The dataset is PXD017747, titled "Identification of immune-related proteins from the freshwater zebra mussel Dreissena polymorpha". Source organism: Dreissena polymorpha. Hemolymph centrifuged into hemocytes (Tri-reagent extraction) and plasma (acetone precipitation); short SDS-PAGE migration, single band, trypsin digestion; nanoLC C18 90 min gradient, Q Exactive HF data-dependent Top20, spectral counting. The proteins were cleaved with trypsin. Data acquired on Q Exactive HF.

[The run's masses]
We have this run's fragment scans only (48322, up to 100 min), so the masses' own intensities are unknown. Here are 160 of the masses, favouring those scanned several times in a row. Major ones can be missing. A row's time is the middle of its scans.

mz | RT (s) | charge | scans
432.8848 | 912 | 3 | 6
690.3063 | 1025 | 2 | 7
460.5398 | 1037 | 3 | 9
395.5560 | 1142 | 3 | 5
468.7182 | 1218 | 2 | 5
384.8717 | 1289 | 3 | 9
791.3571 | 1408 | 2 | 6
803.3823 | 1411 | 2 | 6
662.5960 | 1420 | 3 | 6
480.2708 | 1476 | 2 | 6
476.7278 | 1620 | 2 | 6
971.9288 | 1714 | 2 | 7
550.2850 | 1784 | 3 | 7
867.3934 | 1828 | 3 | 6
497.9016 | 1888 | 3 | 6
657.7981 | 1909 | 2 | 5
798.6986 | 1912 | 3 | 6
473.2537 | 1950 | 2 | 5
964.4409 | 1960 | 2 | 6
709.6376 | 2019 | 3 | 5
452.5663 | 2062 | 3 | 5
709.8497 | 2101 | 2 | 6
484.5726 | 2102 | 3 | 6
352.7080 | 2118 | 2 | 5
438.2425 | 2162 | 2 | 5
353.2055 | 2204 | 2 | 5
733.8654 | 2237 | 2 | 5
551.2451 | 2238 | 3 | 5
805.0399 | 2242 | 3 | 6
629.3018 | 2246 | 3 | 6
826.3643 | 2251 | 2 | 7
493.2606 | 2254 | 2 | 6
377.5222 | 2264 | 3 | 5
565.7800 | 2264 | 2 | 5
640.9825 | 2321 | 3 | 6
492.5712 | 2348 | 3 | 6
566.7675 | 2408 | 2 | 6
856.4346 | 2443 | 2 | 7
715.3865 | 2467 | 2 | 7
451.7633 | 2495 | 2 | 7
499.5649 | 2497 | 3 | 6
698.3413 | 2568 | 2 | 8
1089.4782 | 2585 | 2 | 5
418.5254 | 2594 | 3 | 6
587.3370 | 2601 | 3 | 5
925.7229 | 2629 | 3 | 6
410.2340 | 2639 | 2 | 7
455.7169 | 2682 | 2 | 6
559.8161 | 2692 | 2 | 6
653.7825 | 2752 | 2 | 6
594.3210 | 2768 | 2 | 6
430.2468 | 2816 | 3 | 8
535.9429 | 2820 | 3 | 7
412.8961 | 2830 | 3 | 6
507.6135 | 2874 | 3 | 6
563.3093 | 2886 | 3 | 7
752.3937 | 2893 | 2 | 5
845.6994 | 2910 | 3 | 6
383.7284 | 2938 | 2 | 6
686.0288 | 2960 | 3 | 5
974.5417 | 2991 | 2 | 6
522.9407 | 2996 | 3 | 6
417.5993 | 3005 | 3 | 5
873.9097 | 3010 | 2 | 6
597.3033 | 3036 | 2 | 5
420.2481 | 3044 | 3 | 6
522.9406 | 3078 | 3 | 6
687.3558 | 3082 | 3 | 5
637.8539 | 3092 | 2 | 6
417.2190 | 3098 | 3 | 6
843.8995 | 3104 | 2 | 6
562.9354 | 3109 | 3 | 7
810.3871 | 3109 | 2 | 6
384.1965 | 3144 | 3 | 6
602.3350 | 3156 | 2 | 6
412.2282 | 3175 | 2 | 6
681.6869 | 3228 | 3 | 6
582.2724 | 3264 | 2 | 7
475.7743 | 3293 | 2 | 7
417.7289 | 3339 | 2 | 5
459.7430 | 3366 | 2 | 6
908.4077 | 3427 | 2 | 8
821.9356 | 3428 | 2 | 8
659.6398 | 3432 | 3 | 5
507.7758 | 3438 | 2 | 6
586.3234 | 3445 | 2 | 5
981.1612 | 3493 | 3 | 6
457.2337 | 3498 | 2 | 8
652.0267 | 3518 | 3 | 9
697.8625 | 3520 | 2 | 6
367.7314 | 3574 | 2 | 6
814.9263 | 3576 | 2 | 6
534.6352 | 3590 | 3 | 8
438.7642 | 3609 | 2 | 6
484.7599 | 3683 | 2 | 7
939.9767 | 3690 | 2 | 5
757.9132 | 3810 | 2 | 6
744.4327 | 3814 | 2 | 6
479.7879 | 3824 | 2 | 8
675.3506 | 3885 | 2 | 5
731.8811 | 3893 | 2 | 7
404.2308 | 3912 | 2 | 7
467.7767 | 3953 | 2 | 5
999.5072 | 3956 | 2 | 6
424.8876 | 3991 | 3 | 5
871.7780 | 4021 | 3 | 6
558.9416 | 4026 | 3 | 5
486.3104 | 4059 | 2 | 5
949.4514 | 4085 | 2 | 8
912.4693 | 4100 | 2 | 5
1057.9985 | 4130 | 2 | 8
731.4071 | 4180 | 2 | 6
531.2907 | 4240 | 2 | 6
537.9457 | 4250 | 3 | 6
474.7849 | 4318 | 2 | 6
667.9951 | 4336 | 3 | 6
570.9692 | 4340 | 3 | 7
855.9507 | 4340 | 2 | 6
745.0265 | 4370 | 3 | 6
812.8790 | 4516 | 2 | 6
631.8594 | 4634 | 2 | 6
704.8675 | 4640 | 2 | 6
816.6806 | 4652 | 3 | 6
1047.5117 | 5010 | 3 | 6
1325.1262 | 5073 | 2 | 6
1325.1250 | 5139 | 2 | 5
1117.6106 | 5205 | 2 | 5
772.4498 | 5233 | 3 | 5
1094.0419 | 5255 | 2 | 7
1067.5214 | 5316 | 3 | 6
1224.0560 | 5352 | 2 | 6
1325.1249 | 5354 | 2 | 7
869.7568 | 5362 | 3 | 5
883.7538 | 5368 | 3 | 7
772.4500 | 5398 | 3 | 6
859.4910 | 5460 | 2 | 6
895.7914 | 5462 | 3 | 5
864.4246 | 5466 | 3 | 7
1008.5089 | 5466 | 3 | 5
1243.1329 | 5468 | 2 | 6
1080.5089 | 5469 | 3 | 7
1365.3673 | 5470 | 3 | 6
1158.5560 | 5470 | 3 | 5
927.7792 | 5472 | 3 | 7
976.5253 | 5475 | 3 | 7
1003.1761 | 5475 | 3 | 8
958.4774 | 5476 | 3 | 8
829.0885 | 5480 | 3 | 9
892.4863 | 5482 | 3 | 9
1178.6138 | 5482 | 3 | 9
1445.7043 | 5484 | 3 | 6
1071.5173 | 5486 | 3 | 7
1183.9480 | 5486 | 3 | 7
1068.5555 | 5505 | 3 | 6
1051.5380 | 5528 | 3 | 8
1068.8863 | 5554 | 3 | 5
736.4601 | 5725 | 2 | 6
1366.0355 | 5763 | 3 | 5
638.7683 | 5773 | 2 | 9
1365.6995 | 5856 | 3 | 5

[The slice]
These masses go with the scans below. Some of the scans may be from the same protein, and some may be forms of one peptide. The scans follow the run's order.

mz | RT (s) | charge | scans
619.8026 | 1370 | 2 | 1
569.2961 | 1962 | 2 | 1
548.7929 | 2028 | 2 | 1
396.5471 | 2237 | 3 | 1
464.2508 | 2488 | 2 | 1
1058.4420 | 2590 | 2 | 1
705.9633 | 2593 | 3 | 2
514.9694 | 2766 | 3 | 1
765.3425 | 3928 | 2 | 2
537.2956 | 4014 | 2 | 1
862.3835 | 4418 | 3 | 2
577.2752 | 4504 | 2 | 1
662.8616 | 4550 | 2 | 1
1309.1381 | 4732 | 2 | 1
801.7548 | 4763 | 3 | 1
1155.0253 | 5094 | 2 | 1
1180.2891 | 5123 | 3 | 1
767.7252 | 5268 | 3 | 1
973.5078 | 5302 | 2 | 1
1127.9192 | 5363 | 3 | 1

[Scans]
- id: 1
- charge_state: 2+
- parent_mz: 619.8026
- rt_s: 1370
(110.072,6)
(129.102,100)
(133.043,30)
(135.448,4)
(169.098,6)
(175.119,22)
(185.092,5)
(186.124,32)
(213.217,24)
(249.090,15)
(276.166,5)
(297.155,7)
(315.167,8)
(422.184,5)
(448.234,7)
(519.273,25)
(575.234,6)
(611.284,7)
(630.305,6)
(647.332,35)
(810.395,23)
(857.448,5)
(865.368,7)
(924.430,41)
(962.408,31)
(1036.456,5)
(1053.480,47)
Proposed peptide: GKENYQAC[Carbamidomethyl]LR
Probability correct: 0.99
Source protein: Uncharacterized protein (DPMN_012308, A0A9D4N5A3)
Annotated peaks: 175.119 = y(1); 448.234 = y(3); 519.273 = y(4); 647.332 = y(5); 810.395 = y(6); 924.430 = y(7); 1053.480 = y(8); 186.124 = b(2); 315.167 = b(3); 630.305 = y(5)-NH3; 1036.456 = y(8)-NH3; 169.098 = b(2)-NH3; 297.155 = b(3)-H2O; 611.284 = parent-NH3^2+; 133.043 = immonium C(cam)

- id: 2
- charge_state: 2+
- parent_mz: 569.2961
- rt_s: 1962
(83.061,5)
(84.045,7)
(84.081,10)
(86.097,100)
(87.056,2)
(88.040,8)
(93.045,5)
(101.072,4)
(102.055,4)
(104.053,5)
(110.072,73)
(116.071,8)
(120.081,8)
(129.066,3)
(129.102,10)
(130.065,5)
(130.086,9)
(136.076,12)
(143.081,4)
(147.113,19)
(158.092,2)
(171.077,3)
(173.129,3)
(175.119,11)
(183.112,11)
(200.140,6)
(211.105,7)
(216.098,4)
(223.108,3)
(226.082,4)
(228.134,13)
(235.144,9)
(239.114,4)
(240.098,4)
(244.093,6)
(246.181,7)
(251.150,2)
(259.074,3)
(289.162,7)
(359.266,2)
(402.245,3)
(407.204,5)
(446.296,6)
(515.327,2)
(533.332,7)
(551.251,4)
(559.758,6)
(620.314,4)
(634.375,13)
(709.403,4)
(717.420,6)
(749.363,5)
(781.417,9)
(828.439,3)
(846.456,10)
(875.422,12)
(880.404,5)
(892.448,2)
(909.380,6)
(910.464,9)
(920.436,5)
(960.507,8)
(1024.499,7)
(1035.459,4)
Proposed peptide: INEM[Oxidation]TSSLVK
Probability correct: 0.99
Source protein: Apple domain-containing protein (DPMN_077637, A0A9D3YR08)
Annotated peaks: 147.113 = y(1); 246.181 = y(2); 359.266 = y(3); 446.296 = y(4); 533.332 = y(5); 634.375 = y(6); 781.417 = y(7); 910.464 = y(8); 1024.499 = y(9); 228.134 = b(2); 129.102 = y(1)-H2O; 130.086 = y(1)-NH3; 515.327 = y(5)-H2O; 846.456 = y(8)-CH4SO; 892.448 = y(8)-H2O; 211.105 = b(2)-NH3; 200.140 = a(2); 84.045 = immonium E-H2O; 84.081 = immonium K-NH3; 86.097 = immonium L/I; 87.056 = immonium N; 102.055 = immonium E; 104.053 = immonium M

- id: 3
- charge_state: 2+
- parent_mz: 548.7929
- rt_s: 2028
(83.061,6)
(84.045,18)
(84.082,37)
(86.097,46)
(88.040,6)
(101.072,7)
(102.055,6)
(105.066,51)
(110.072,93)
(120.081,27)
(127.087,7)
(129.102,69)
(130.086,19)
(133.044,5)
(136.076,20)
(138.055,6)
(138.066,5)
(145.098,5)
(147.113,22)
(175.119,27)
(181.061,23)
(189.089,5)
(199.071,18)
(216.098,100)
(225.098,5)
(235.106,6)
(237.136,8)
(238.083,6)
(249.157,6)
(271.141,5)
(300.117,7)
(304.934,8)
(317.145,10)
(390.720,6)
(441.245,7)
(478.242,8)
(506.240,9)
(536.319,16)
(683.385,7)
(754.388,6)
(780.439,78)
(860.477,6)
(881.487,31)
Proposed peptide: SQTPFGGFKK
Probability correct: 0.99
Source protein: Aldehyde dehydrogenase domain-containing protein (DPMN_112448, A0A9D4QQN1)
Annotated peaks: 147.113 = y(1); 536.319 = y(5); 683.385 = y(6); 780.439 = y(7); 390.720 = y(7)^2+; 881.487 = y(8); 441.245 = y(8)^2+; 216.098 = b(2); 317.145 = b(3); 129.102 = y(1)-H2O; 130.086 = y(1)-NH3; 199.071 = b(2)-NH3; 300.117 = b(3)-NH3; 506.240 = internal PFGGF; 84.045 = immonium Q-NH3; 84.082 = immonium K-NH3; 101.072 = immonium Q; 120.081 = immonium F

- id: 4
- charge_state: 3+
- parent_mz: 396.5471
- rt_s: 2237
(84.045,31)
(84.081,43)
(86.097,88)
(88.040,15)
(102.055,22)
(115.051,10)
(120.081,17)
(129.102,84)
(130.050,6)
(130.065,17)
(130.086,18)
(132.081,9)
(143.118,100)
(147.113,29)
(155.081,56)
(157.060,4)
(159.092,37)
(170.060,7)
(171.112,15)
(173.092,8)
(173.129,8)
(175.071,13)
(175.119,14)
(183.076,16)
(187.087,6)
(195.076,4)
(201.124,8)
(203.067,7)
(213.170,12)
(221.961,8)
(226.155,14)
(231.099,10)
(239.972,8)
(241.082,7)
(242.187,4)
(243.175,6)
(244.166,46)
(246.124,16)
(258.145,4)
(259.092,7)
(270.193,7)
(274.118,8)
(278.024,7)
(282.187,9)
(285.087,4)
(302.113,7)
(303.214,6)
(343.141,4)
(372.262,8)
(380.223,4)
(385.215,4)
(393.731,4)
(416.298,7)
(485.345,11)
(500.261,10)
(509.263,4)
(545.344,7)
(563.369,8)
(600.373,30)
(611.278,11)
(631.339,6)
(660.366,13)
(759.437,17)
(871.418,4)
Proposed peptide: GLEEVDRIEK
Probability correct: 0.99
Source protein: Uncharacterized protein (DPMN_012308, A0A9D4N5A3)
Annotated peaks: 147.113 = y(1); 545.344 = y(4); 660.366 = y(5); 759.437 = y(6); 380.223 = y(6)^2+; 509.263 = y(8)^2+; 171.112 = b(2); 129.102 = y(1)-H2O; 130.086 = y(1)-NH3; 258.145 = y(2)-H2O; 500.261 = y(8)-H2O^2+; 143.118 = a(2); 84.045 = immonium E-H2O; 84.081 = immonium K-NH3; 86.097 = immonium L/I; 88.040 = immonium D; 102.055 = immonium E

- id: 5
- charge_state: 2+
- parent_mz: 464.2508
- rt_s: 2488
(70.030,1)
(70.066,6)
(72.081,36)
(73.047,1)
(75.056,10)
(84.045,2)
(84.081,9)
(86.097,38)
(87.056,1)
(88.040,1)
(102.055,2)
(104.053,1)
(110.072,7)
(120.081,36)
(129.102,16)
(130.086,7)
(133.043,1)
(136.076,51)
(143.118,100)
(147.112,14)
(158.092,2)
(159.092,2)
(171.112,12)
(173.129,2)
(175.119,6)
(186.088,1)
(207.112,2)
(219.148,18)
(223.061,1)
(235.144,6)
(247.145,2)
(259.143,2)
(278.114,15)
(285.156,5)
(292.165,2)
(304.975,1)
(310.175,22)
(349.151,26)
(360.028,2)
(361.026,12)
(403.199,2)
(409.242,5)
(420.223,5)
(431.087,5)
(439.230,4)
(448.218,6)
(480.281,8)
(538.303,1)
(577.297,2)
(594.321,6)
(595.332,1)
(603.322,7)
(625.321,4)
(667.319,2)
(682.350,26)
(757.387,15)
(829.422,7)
Proposed peptide: GIYNAVYK
Probability correct: 0.99
Source protein: Xaa-Pro dipeptidase (DPMN_175637, A0A9D4IG83)
Annotated peaks: 147.112 = y(1); 310.175 = y(2); 409.242 = y(3); 480.281 = y(4); 594.321 = y(5); 757.387 = y(6); 171.112 = b(2); 448.218 = b(4); 129.102 = y(1)-H2O; 130.086 = y(1)-NH3; 292.165 = y(2)-H2O; 577.297 = y(5)-NH3; 143.118 = a(2); 420.223 = a(4); 158.092 = internal NA-CO; 186.088 = internal NA; 278.114 = internal YN; 285.156 = internal NAV; 349.151 = internal YNA; 72.081 = immonium V; 84.081 = immonium K-NH3; 86.097 = immonium L/I; 87.056 = immonium N; 136.076 = immonium Y

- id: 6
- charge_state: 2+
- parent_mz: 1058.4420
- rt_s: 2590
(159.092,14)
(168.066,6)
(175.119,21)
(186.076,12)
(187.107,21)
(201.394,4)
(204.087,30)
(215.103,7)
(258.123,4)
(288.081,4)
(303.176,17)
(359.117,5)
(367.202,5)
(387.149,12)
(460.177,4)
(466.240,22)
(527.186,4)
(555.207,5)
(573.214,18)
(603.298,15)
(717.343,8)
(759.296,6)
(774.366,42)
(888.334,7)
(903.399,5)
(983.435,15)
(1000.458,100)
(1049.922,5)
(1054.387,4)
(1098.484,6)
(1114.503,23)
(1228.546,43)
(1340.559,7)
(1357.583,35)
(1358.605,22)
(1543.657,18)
Proposed peptide: DVGDDAWENNPEGNHYQR
Probability correct: 0.99
Source protein: Apple domain-containing protein (DPMN_077637, A0A9D3YR08)
Annotated peaks: 175.119 = y(1); 303.176 = y(2); 466.240 = y(3); 603.298 = y(4); 717.343 = y(5); 774.366 = y(6); 903.399 = y(7); 1000.458 = y(8); 1114.503 = y(9); 1228.546 = y(10); 1357.583 = y(11); 1543.657 = y(12); 215.103 = b(2); 387.149 = b(4); 573.214 = b(6); 759.296 = b(7); 888.334 = b(8); 983.435 = y(8)-NH3; 1340.559 = y(11)-NH3; 555.207 = b(6)-H2O; 187.107 = a(2); 1049.922 = parent-NH3^2+; 258.123 = internal AW; 288.081 = internal GDD; 359.117 = internal GDDA; 159.092 = immonium W

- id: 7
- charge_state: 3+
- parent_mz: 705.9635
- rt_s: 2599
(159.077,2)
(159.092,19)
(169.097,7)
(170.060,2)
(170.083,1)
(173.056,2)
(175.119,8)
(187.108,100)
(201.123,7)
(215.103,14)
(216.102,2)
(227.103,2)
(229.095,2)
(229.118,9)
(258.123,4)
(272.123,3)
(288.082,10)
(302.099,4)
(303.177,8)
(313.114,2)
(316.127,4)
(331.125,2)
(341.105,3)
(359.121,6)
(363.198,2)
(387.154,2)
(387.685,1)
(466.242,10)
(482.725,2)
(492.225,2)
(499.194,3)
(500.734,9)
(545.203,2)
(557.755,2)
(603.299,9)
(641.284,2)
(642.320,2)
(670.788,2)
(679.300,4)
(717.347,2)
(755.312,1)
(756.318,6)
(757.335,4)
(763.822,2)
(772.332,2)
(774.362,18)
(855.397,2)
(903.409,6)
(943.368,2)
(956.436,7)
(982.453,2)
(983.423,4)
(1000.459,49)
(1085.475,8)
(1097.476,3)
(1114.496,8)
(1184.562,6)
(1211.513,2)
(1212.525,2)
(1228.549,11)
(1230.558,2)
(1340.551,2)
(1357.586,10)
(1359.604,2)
The same neutral mass as scan 6, at another charge and at about the same time. Recurring here: that scan's y(4), y(5), y(6), y(7), y(8), y(9), y(10) and y(11).
Proposed peptide: DVGDDAWENNPEGNHYQR
Probability correct: 0.99
Source protein: Apple domain-containing protein (DPMN_077637, A0A9D3YR08)
Annotated peaks: 175.119 = y(1); 303.177 = y(2); 466.242 = y(3); 603.299 = y(4); 717.347 = y(5); 774.362 = y(6); 387.685 = y(6)^2+; 903.409 = y(7); 1000.459 = y(8); 500.734 = y(8)^2+; 1114.496 = y(9); 557.755 = y(9)^2+; 1228.549 = y(10); 1357.586 = y(11); 679.300 = y(11)^2+; 772.332 = y(12)^2+; 215.103 = b(2); 272.123 = b(3); 387.154 = b(4); 757.335 = y(6)-NH3; 982.453 = y(8)-H2O; 983.423 = y(8)-NH3; 492.225 = y(8)-NH3^2+; 1097.476 = y(9)-NH3; 1211.513 = y(10)-NH3; 1340.551 = y(11)-NH3; 670.788 = y(11)-NH3^2+; 763.822 = y(12)-NH3^2+; 187.108 = a(2); 173.056 = internal GD; 227.103 = internal PE; 229.095 = internal NN; 258.123 = internal AW; 288.082 = internal GDD; 302.099 = internal DDA; 316.127 = internal WE; 359.121 = internal GDDA; 159.092 = immonium W; 1212.525 = y(10)-NH3 M+1

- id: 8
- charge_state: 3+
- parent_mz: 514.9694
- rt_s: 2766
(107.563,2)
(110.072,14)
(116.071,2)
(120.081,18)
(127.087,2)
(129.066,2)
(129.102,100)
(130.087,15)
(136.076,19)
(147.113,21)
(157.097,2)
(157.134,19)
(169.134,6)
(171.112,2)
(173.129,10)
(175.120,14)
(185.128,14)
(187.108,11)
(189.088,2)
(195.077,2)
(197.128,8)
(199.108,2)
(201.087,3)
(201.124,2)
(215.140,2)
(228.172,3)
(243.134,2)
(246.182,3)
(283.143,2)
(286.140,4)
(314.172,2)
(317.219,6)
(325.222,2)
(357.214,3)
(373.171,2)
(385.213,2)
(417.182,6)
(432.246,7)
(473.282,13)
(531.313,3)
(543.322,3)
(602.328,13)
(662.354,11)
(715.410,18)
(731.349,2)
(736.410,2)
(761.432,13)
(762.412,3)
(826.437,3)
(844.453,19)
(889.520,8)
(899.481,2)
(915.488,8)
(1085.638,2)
Proposed peptide: LKDTPVKVMVDAVK
Probability correct: 0.99
Source protein: Apple domain-containing protein (DPMN_077637, A0A9D3YR08)
Annotated peaks: 147.113 = y(1); 246.182 = y(2); 317.219 = y(3); 432.246 = y(4); 531.313 = y(5); 662.354 = y(6); 889.520 = y(8); 1085.638 = y(10); 543.322 = y(10)^2+; 715.410 = y(13)^2+; 357.214 = b(3); 129.102 = y(1)-H2O; 130.087 = y(1)-NH3; 228.172 = y(2)-H2O; 286.140 = internal VDA; 325.222 = internal PVK; 417.182 = internal MVDA
Probably mixed in: LAELEGQLR (2+), giving 175.120 = y(1); 185.128 = b(2); 314.172 = b(3); 473.282 = y(4); 602.328 = y(5); 844.453 = y(7); 915.488 = y(8)

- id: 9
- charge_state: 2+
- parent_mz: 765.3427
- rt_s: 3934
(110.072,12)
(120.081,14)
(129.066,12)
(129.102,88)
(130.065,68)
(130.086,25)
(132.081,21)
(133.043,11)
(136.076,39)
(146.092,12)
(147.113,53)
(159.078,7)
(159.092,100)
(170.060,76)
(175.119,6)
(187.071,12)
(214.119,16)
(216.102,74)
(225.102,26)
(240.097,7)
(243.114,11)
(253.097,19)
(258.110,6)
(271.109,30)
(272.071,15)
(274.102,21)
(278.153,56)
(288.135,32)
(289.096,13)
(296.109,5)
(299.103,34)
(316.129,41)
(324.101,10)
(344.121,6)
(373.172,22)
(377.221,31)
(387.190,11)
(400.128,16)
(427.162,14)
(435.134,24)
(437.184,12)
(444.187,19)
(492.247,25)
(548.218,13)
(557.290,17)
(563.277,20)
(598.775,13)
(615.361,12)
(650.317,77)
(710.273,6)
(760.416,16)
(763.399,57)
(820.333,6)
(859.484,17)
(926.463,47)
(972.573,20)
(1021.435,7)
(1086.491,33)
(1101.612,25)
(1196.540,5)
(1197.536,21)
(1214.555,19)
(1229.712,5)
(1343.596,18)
Proposed peptide: WEQC[Carbamidomethyl]YLSADVMK
Probability correct: 0.99
Source protein: Apple domain-containing protein (DPMN_077637, A0A9D3YR08)
Annotated peaks: 147.113 = y(1); 278.153 = y(2); 377.221 = y(3); 492.247 = y(4); 650.317 = y(6); 763.399 = y(7); 926.463 = y(8); 1086.491 = y(9); 1214.555 = y(10); 1343.596 = y(11); 316.129 = b(2); 444.187 = b(3); 129.102 = y(1)-H2O; 130.086 = y(1)-NH3; 1196.540 = y(10)-H2O; 1197.536 = y(10)-NH3; 598.775 = y(10)-H2O^2+; 427.162 = b(3)-NH3; 288.135 = a(2); 159.078 = internal SA; 187.071 = internal AD; 240.097 = internal EQ-H2O; 258.110 = internal EQ; 274.102 = internal SAD; 289.096 = internal QC[Carbamidomethyl]; 324.101 = internal C[Carbamidomethyl]Y; 373.172 = internal SADV; 387.190 = internal LSAD; 437.184 = internal C[Carbamidomethyl]YL; 133.043 = immonium C(cam); 136.076 = immonium Y; 159.092 = immonium W

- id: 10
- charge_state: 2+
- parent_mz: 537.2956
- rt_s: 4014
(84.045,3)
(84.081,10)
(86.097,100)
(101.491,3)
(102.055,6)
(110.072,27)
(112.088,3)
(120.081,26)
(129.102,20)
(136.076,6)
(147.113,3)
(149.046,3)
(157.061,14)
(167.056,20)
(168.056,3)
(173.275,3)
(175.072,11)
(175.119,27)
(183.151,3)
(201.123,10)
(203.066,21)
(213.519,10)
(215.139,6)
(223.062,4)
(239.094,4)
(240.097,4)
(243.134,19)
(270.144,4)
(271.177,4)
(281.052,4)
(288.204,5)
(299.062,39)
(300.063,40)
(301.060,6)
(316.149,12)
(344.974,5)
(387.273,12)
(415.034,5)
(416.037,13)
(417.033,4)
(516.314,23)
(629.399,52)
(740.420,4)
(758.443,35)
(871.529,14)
Proposed peptide: SDLELEVLR
Probability correct: 0.99
Source protein: Xaa-Pro dipeptidase (DPMN_175637, A0A9D4IG83)
Annotated peaks: 175.119 = y(1); 288.204 = y(2); 387.273 = y(3); 516.314 = y(4); 629.399 = y(5); 758.443 = y(6); 871.529 = y(7); 203.066 = b(2); 316.149 = b(3); 271.177 = y(2)-NH3; 175.072 = a(2); 215.139 = internal LE-CO; 243.134 = internal LE; 84.045 = immonium E-H2O; 86.097 = immonium L/I; 102.055 = immonium E; 112.088 = immonium R-NH3

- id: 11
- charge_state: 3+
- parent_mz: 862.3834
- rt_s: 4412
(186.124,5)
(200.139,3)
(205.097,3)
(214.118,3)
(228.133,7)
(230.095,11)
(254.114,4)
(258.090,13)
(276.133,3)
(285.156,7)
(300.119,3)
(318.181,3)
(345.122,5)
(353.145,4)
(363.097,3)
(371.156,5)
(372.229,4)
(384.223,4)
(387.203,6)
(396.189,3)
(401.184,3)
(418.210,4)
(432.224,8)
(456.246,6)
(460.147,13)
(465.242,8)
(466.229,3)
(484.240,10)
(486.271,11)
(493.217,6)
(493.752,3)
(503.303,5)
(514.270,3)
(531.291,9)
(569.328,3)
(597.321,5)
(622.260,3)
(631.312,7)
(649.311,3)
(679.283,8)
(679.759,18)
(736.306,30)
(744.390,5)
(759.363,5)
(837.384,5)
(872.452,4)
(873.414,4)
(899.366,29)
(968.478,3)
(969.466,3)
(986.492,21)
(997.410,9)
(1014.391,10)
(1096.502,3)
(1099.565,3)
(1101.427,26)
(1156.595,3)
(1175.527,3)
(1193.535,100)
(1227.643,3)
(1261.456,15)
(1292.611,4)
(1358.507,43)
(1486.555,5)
Proposed peptide: IPDSALFQGGIGAPC[Carbamidomethyl]SDYGGEC[Carbamidomethyl]SAR
Probability correct: 0.99
Source protein: Apple domain-containing protein (DPMN_077637, A0A9D3YR08)
Annotated peaks: 493.217 = y(4); 622.260 = y(5); 679.283 = y(6); 736.306 = y(7); 899.366 = y(8); 1014.391 = y(9); 1101.427 = y(10); 1261.456 = y(11); 1358.507 = y(12); 679.759 = y(12)^2+; 1486.555 = y(14); 484.240 = b(5); 597.321 = b(6); 744.390 = b(7); 872.452 = b(8); 986.492 = b(10); 1099.565 = b(11); 1156.595 = b(12); 1227.643 = b(13); 466.229 = b(5)-H2O; 968.478 = b(10)-H2O; 969.466 = b(10)-NH3; 456.246 = a(5); 569.328 = a(6); 228.133 = internal GGI; 230.095 = internal PC[Carbamidomethyl]-CO; 258.090 = internal PC[Carbamidomethyl]; 276.133 = internal FQ; 285.156 = internal GGIG; 300.119 = internal PDS; 345.122 = internal PC[Carbamidomethyl]S; 363.097 = internal C[Carbamidomethyl]SD; 371.156 = internal PDSA; 460.147 = internal PC[Carbamidomethyl]SD
Probably mixed in: FGLNVPVC[Carbamidomethyl]TSSGSWGR (2+), giving 205.097 = b(2); 318.181 = b(3); 432.224 = b(4); 531.291 = b(5); 837.384 = y(8); 997.410 = y(9); 1193.535 = y(11); 1292.611 = y(12)

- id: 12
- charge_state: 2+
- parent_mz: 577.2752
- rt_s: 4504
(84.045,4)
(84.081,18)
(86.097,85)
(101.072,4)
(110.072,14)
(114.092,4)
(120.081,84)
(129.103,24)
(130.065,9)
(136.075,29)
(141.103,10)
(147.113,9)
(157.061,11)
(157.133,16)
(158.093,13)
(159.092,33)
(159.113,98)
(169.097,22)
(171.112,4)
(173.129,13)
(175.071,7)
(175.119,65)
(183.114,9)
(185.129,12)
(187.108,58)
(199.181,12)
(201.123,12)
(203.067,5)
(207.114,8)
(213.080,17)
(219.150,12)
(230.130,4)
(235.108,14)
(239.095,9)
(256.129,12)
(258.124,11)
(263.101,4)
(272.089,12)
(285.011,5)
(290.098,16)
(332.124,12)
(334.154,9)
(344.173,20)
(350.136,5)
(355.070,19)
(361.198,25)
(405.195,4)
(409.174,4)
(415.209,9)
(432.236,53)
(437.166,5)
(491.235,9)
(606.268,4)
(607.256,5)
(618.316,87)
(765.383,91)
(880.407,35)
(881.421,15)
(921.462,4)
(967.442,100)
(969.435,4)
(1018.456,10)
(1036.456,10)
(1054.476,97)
Proposed peptide: VSSDFWAWR
Probability correct: 0.99
Source protein: Uncharacterized protein (DPMN_012308, A0A9D4N5A3)
Annotated peaks: 175.119 = y(1); 361.198 = y(2); 432.236 = y(3); 618.316 = y(4); 765.383 = y(5); 880.407 = y(6); 967.442 = y(7); 1054.476 = y(8); 187.108 = b(2); 158.093 = y(1)-NH3; 344.173 = y(2)-NH3; 415.209 = y(3)-NH3; 1036.456 = y(8)-H2O; 169.097 = b(2)-H2O; 256.129 = b(3)-H2O; 159.113 = a(2); 157.061 = internal SS-H2O; 175.071 = internal SS; 203.067 = internal SD; 230.130 = internal WA-CO; 235.108 = internal DF-CO; 258.124 = internal WA; 263.101 = internal DF; 272.089 = internal SSD-H2O; 290.098 = internal SSD; 332.124 = internal SDF-H2O; 334.154 = internal FW; 350.136 = internal SDF; 405.195 = internal FWA; 437.166 = internal SSDF; 120.081 = immonium F; 159.092 = immonium W

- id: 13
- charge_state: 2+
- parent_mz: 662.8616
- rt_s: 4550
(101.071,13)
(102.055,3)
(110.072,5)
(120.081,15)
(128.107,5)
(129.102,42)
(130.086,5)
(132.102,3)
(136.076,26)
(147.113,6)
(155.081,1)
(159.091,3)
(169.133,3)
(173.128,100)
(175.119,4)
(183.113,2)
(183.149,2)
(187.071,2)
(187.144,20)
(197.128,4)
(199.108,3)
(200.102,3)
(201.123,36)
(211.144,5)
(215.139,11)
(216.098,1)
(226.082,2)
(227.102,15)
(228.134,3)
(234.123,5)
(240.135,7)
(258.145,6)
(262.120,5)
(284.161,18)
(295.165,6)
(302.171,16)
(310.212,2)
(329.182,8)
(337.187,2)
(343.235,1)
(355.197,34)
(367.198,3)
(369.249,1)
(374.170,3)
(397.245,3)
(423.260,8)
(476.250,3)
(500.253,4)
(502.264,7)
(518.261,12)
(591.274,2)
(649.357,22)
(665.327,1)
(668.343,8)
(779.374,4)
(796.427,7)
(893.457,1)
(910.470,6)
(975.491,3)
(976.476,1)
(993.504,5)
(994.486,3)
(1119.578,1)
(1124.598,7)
Proposed peptide: TVTINFPEKYL
Probability correct: 0.99
Source protein: Aldehyde dehydrogenase domain-containing protein (DPMN_112448, A0A9D4QQN1)
Annotated peaks: 132.102 = y(1); 295.165 = y(2); 423.260 = y(3); 649.357 = y(5); 796.427 = y(6); 910.470 = y(7); 1124.598 = y(9); 201.123 = b(2); 302.171 = b(3); 183.113 = b(2)-H2O; 284.161 = b(3)-H2O; 397.245 = b(4)-H2O; 173.128 = a(2); 187.144 = internal TI-CO; 197.128 = internal TI-H2O; 199.108 = internal PE-CO; 215.139 = internal TI; 227.102 = internal PE; 228.134 = internal IN; 234.123 = internal NF-CO; 240.135 = internal EK-H2O; 258.145 = internal EK; 262.120 = internal NF; 329.182 = internal TIN; 337.187 = internal PEK-H2O; 355.197 = internal PEK; 374.170 = internal FPE; 476.250 = internal TINF; 502.264 = internal FPEK; 518.261 = internal PEKY; 102.055 = immonium E; 120.081 = immonium F; 136.076 = immonium Y

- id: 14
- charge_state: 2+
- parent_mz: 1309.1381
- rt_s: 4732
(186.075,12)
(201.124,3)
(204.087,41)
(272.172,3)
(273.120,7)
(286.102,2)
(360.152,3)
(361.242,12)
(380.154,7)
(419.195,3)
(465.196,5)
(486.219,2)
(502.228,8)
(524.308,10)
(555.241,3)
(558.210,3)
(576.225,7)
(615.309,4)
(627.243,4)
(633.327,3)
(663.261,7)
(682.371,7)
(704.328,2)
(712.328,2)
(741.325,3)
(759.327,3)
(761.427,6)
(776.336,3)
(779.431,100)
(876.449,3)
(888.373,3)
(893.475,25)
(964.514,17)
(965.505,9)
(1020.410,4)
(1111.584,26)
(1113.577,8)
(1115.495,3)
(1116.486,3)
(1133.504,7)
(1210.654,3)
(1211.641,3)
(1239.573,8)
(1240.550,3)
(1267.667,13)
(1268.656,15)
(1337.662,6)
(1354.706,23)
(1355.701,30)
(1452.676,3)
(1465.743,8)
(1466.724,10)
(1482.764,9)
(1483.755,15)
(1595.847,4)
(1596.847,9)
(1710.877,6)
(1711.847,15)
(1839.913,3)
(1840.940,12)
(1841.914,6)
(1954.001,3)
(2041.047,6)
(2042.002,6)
Proposed peptide: unknown
Several fragments fit a peptide of similar m/z: TDSSGQSLEDLQSGVFANPGTYTLK (2+), giving 361.242 = y(3); 524.308 = y(4); 576.225 = b(6); 663.261 = b(7); 779.431 = y(7); 893.475 = y(8); 964.514 = y(9); 1020.410 = b(10); 1111.584 = y(10); 1210.654 = y(11); 1267.667 = y(12); 1354.706 = y(13); 1482.764 = y(14); 1595.847 = y(15); 1710.877 = y(16); 1839.913 = y(17)

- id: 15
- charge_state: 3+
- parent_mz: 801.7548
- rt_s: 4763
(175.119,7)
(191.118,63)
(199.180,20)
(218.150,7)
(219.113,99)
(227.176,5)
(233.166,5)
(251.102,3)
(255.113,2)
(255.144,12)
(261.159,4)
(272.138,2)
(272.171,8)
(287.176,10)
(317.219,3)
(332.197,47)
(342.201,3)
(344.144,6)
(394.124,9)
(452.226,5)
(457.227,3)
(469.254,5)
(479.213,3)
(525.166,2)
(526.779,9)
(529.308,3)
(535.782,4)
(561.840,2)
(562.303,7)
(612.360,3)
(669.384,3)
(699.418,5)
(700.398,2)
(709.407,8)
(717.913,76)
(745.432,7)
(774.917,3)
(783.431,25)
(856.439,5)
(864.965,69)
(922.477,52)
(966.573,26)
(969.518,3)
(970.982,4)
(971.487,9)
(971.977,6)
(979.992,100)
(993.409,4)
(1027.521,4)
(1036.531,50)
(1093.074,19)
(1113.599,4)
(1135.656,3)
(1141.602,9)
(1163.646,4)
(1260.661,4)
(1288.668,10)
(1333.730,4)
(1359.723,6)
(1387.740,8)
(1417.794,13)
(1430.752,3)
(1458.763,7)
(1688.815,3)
Proposed peptide: AFLIDDYMPNTRPGLGIGSLPR
Probability correct: 0.99
Source protein: Uncharacterized protein (DPMN_012308, A0A9D4N5A3)
Annotated peaks: 175.119 = y(1); 272.171 = y(2); 529.308 = y(5); 699.418 = y(7); 966.573 = y(10); 561.840 = y(11)^2+; 612.360 = y(12)^2+; 669.384 = y(13)^2+; 717.913 = y(14)^2+; 783.431 = y(15)^2+; 864.965 = y(16)^2+; 922.477 = y(17)^2+; 979.992 = y(18)^2+; 1036.531 = y(19)^2+; 1093.074 = y(20)^2+; 219.113 = b(2); 332.197 = b(3); 255.144 = y(2)-NH3; 1417.794 = y(14)-NH3; 774.917 = y(15)-NH3^2+; 970.982 = y(18)-H2O^2+; 1027.521 = y(19)-H2O^2+; 191.118 = a(2); 199.180 = internal LI-CO; 227.176 = internal LI; 233.166 = internal FL-CO; 261.159 = internal FL; 342.201 = internal LID; 344.144 = internal IDD; 394.124 = internal DDY; 457.227 = internal LIDD; 469.254 = internal PNTR; 525.166 = internal DDYM; 971.487 = y(18)-H2O^2+ M+1

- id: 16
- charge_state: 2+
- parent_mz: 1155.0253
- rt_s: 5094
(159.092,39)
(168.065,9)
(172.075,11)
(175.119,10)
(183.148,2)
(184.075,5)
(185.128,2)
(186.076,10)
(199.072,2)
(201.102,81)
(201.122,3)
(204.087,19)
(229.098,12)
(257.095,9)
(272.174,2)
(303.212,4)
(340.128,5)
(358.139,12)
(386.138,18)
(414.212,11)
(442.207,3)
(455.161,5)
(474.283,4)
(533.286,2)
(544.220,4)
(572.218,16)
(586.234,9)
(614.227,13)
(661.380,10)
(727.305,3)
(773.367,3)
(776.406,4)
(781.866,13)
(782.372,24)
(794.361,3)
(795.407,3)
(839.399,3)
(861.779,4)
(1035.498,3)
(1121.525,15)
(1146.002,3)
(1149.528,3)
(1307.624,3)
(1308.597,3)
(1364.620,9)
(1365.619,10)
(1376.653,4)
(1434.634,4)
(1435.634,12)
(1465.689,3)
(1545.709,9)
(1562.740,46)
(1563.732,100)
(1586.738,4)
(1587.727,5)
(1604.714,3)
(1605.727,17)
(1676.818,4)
Proposed peptide: not identified

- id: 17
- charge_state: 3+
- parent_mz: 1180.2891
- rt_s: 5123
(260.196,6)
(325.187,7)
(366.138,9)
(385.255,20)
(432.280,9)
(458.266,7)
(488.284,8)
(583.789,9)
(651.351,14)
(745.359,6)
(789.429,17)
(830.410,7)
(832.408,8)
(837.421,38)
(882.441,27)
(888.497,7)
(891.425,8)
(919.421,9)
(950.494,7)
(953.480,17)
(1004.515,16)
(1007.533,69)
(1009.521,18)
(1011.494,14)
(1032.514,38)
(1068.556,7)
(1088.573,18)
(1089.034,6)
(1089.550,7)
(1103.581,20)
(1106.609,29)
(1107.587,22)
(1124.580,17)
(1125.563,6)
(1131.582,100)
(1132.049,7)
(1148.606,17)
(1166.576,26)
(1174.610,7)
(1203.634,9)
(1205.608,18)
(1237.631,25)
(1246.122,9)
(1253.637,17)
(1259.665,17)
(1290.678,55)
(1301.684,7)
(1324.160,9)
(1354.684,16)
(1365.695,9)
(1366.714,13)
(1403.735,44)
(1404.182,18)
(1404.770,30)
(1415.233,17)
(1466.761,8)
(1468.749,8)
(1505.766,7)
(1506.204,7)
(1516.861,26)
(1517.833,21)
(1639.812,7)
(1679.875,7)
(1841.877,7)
Proposed peptide: RINEMTSSLVKLENENYLISDSLVELDTALK isolated at M+1
Probability correct: 0.90
Source protein: Apple domain-containing protein (DPMN_077637, A0A9D3YR08)
Annotated peaks: 260.196 = y(2); 432.280 = y(4); 789.429 = y(7); 888.497 = y(8); 1203.634 = y(11); 1290.678 = y(12); 1403.735 = y(13); 1516.861 = y(14); 1679.875 = y(15); 1253.637 = y(22)^2+; 745.359 = b(6); 832.408 = b(7); 919.421 = b(8); 1032.514 = b(9); 1131.582 = b(10); 1259.665 = b(11); 1011.494 = b(17)^2+; 1124.580 = b(19)^2+; 1639.812 = b(29)^2+; 953.480 = y(17)-NH3^2+; 1301.684 = y(23)-NH3^2+; 1841.877 = b(16)-NH3; 1366.714 = b(24)-NH3^2+; 891.425 = a(8); 1004.515 = a(9); 1103.581 = a(10)

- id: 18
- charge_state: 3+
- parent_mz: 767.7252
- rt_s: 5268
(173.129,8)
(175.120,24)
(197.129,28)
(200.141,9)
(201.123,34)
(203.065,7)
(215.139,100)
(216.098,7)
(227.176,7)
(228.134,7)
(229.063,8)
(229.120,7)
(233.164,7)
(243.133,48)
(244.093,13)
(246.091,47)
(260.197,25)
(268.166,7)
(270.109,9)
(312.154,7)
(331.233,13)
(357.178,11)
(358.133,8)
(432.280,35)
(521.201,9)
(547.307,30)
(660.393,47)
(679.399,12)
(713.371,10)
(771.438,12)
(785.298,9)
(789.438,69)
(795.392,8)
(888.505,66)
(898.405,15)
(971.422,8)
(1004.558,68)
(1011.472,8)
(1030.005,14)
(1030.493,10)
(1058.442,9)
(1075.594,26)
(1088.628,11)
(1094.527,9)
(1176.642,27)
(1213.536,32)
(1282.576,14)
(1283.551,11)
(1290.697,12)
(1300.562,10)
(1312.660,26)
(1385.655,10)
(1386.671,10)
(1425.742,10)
Proposed peptide: LENENYLISDSLVELDTALK with a sodium ion in place of a proton (+21.982 Da) (unlocalised)
Probability correct: 0.90
Source protein: Apple domain-containing protein (DPMN_077637, A0A9D3YR08)
Annotated peaks: 260.197 = y(2); 331.233 = y(3); 432.280 = y(4); 547.307 = y(5); 660.393 = y(6); 789.438 = y(7); 888.505 = y(8); 1088.628 = y(10); 1290.697 = y(12); 1030.005 = y(18)^2+; 1094.527 = y(19)^2+; 243.133 = b(2); 357.178 = b(3); 785.298 = b(6); 898.405 = b(7); 1011.472 = b(8); 1213.536 = b(10); 1300.562 = b(11); 771.438 = y(7)-H2O; 1282.576 = b(11)-H2O; 1283.551 = b(11)-NH3; 215.139 = a(2); 173.129 = internal IS-CO; 201.123 = internal IS; 203.065 = internal SD; 216.098 = internal EN-CO; 227.176 = internal LI; 229.120 = internal VE; 244.093 = internal EN

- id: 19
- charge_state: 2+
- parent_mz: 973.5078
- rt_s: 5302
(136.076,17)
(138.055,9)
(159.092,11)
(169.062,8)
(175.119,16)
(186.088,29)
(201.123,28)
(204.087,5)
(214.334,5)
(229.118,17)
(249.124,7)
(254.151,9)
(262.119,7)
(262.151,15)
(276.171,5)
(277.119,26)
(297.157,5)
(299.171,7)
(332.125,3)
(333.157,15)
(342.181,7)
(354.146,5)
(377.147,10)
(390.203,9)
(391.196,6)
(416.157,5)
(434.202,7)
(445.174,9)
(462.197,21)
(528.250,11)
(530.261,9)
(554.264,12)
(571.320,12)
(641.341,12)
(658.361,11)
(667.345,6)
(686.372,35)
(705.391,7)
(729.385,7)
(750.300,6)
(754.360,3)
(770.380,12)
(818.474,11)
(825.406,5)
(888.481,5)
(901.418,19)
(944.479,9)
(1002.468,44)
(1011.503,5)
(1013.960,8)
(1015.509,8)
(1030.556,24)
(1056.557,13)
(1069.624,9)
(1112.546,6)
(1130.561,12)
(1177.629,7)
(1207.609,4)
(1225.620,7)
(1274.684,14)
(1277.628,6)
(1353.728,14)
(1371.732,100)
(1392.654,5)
Proposed peptide: GQFEIPPFPDLGTWTIK
Probability correct: 0.75
Annotated peaks: 705.391 = y(6); 818.474 = y(7); 1030.556 = y(9); 1177.629 = y(10); 1274.684 = y(11); 1371.732 = y(12); 686.372 = y(12)^2+; 186.088 = b(2); 333.157 = b(3); 462.197 = b(4); 1353.728 = y(12)-H2O; 169.062 = b(2)-NH3; 445.174 = b(4)-NH3; 434.202 = a(4); 342.181 = internal PPF; 390.203 = internal FEI; 554.264 = internal PPFPD; 667.345 = internal PPFPDL; 159.092 = immonium W

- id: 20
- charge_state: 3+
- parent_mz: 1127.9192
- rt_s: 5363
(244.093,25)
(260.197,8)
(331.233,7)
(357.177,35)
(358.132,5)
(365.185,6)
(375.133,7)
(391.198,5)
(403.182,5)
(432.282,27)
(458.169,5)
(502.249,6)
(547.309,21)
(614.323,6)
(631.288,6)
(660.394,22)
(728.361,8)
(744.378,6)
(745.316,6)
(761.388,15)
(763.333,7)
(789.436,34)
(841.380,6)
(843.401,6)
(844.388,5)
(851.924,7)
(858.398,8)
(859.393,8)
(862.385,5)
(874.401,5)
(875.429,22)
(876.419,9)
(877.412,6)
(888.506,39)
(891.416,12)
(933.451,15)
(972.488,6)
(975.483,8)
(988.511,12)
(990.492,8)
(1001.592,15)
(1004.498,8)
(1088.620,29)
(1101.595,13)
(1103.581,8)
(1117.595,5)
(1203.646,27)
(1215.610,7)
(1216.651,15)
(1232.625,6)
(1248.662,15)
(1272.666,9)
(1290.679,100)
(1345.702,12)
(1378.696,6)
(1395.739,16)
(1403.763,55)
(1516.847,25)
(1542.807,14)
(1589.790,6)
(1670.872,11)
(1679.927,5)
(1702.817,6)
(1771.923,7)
Against scan 18, this peptide measures about 1080.58 Da heavier. The peaks in common include scan 18's y(3), y(4), y(5), y(6), y(7), y(8), y(10) and y(12).
Proposed peptide: INEMTSSLVKLENENYLISDSLVELDTALK
Probability correct: 0.99
Source protein: Apple domain-containing protein (DPMN_077637, A0A9D3YR08)
Annotated peaks: 260.197 = y(2); 331.233 = y(3); 432.282 = y(4); 547.309 = y(5); 660.394 = y(6); 789.436 = y(7); 888.506 = y(8); 1001.592 = y(9); 1088.620 = y(10); 1203.646 = y(11); 1290.679 = y(12); 1403.763 = y(13); 1516.847 = y(14); 357.177 = b(3); 763.333 = b(7); 876.419 = b(8); 975.483 = b(9); 1103.581 = b(10); 1216.651 = b(11); 1345.702 = b(12); 851.924 = b(15)^2+; 933.451 = b(16)^2+; 1272.666 = y(12)-H2O; 745.316 = b(7)-H2O; 858.398 = b(8)-H2O; 859.393 = b(8)-NH3; 843.401 = b(15)-NH3^2+; 244.093 = internal NE; 375.133 = internal NEM; 391.198 = internal NYL; 403.182 = internal ISDS

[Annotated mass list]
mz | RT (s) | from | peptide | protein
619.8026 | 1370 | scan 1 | GKENYQAC[Carbamidomethyl]LR | Uncharacterized protein (A0A9D4N5A3)
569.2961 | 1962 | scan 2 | INEM[Oxidation]TSSLVK | Apple domain-containing protein (A0A9D3YR08)
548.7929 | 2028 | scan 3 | SQTPFGGFKK | Aldehyde dehydrogenase domain-containing protein (A0A9D4QQN1)
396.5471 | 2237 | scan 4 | GLEEVDRIEK | Uncharacterized protein (A0A9D4N5A3)
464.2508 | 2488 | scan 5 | GIYNAVYK | Xaa-Pro dipeptidase (A0A9D4IG83)
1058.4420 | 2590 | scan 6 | DVGDDAWENNPEGNHYQR | Apple domain-containing protein (A0A9D3YR08)
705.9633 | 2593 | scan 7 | DVGDDAWENNPEGNHYQR | Apple domain-containing protein (A0A9D3YR08)
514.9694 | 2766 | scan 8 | LKDTPVKVMVDAVK | Apple domain-containing protein (A0A9D3YR08)
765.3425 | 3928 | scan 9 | WEQC[Carbamidomethyl]YLSADVMK | Apple domain-containing protein (A0A9D3YR08)
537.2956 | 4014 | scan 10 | SDLELEVLR | Xaa-Pro dipeptidase (A0A9D4IG83)
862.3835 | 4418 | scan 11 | IPDSALFQGGIGAPC[Carbamidomethyl]SDYGGEC[Carbamidomethyl]SAR | Apple domain-containing protein (A0A9D3YR08)
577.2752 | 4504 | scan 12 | VSSDFWAWR | Uncharacterized protein (A0A9D4N5A3)
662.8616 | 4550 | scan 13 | TVTINFPEKYL | Aldehyde dehydrogenase domain-containing protein (A0A9D4QQN1)
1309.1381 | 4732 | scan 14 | unlabelled | -
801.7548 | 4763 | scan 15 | AFLIDDYMPNTRPGLGIGSLPR | Uncharacterized protein (A0A9D4N5A3)
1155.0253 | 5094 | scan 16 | unlabelled | -
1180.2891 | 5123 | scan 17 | RINEMTSSLVKLENENYLISDSLVELDTALK isolated at M+1 | Apple domain-containing protein (A0A9D3YR08)
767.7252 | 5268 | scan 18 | LENENYLISDSLVELDTALK + a sodium ion in place of a proton (+21.982 Da) (site open) | Apple domain-containing protein (A0A9D3YR08)
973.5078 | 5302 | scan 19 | GQFEIPPFPDLGTWTIK (uncertain) | -
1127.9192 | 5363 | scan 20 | INEMTSSLVKLENENYLISDSLVELDTALK | Apple domain-containing protein (A0A9D3YR08)

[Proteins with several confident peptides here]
- Scans 1, 4, 12 and 15: 4 peptides of Uncharacterized protein (DPMN_012308, A0A9D4N5A3). These scans cover residues 42-50, 253-284 and 300-309 of its 451 residues.
- Scans 2, 6, 7, 8, 9, 11, 17, 18 and 20: 8 peptides of Apple domain-containing protein (DPMN_077637, A0A9D3YR08). These scans cover residues 28-58, 100-113, 158-182 and 262-291 of its 294 residues.
- Scans 3 and 13: 2 peptides of Aldehyde dehydrogenase domain-containing protein (DPMN_112448, A0A9D4QQN1). These scans cover residues 123-132 and 152-162 of its 162 residues.
- Scans 5 and 10: 2 peptides of Xaa-Pro dipeptidase (DPMN_175637, A0A9D4IG83). These scans cover residues 189-197 and 305-312 of its 500 residues.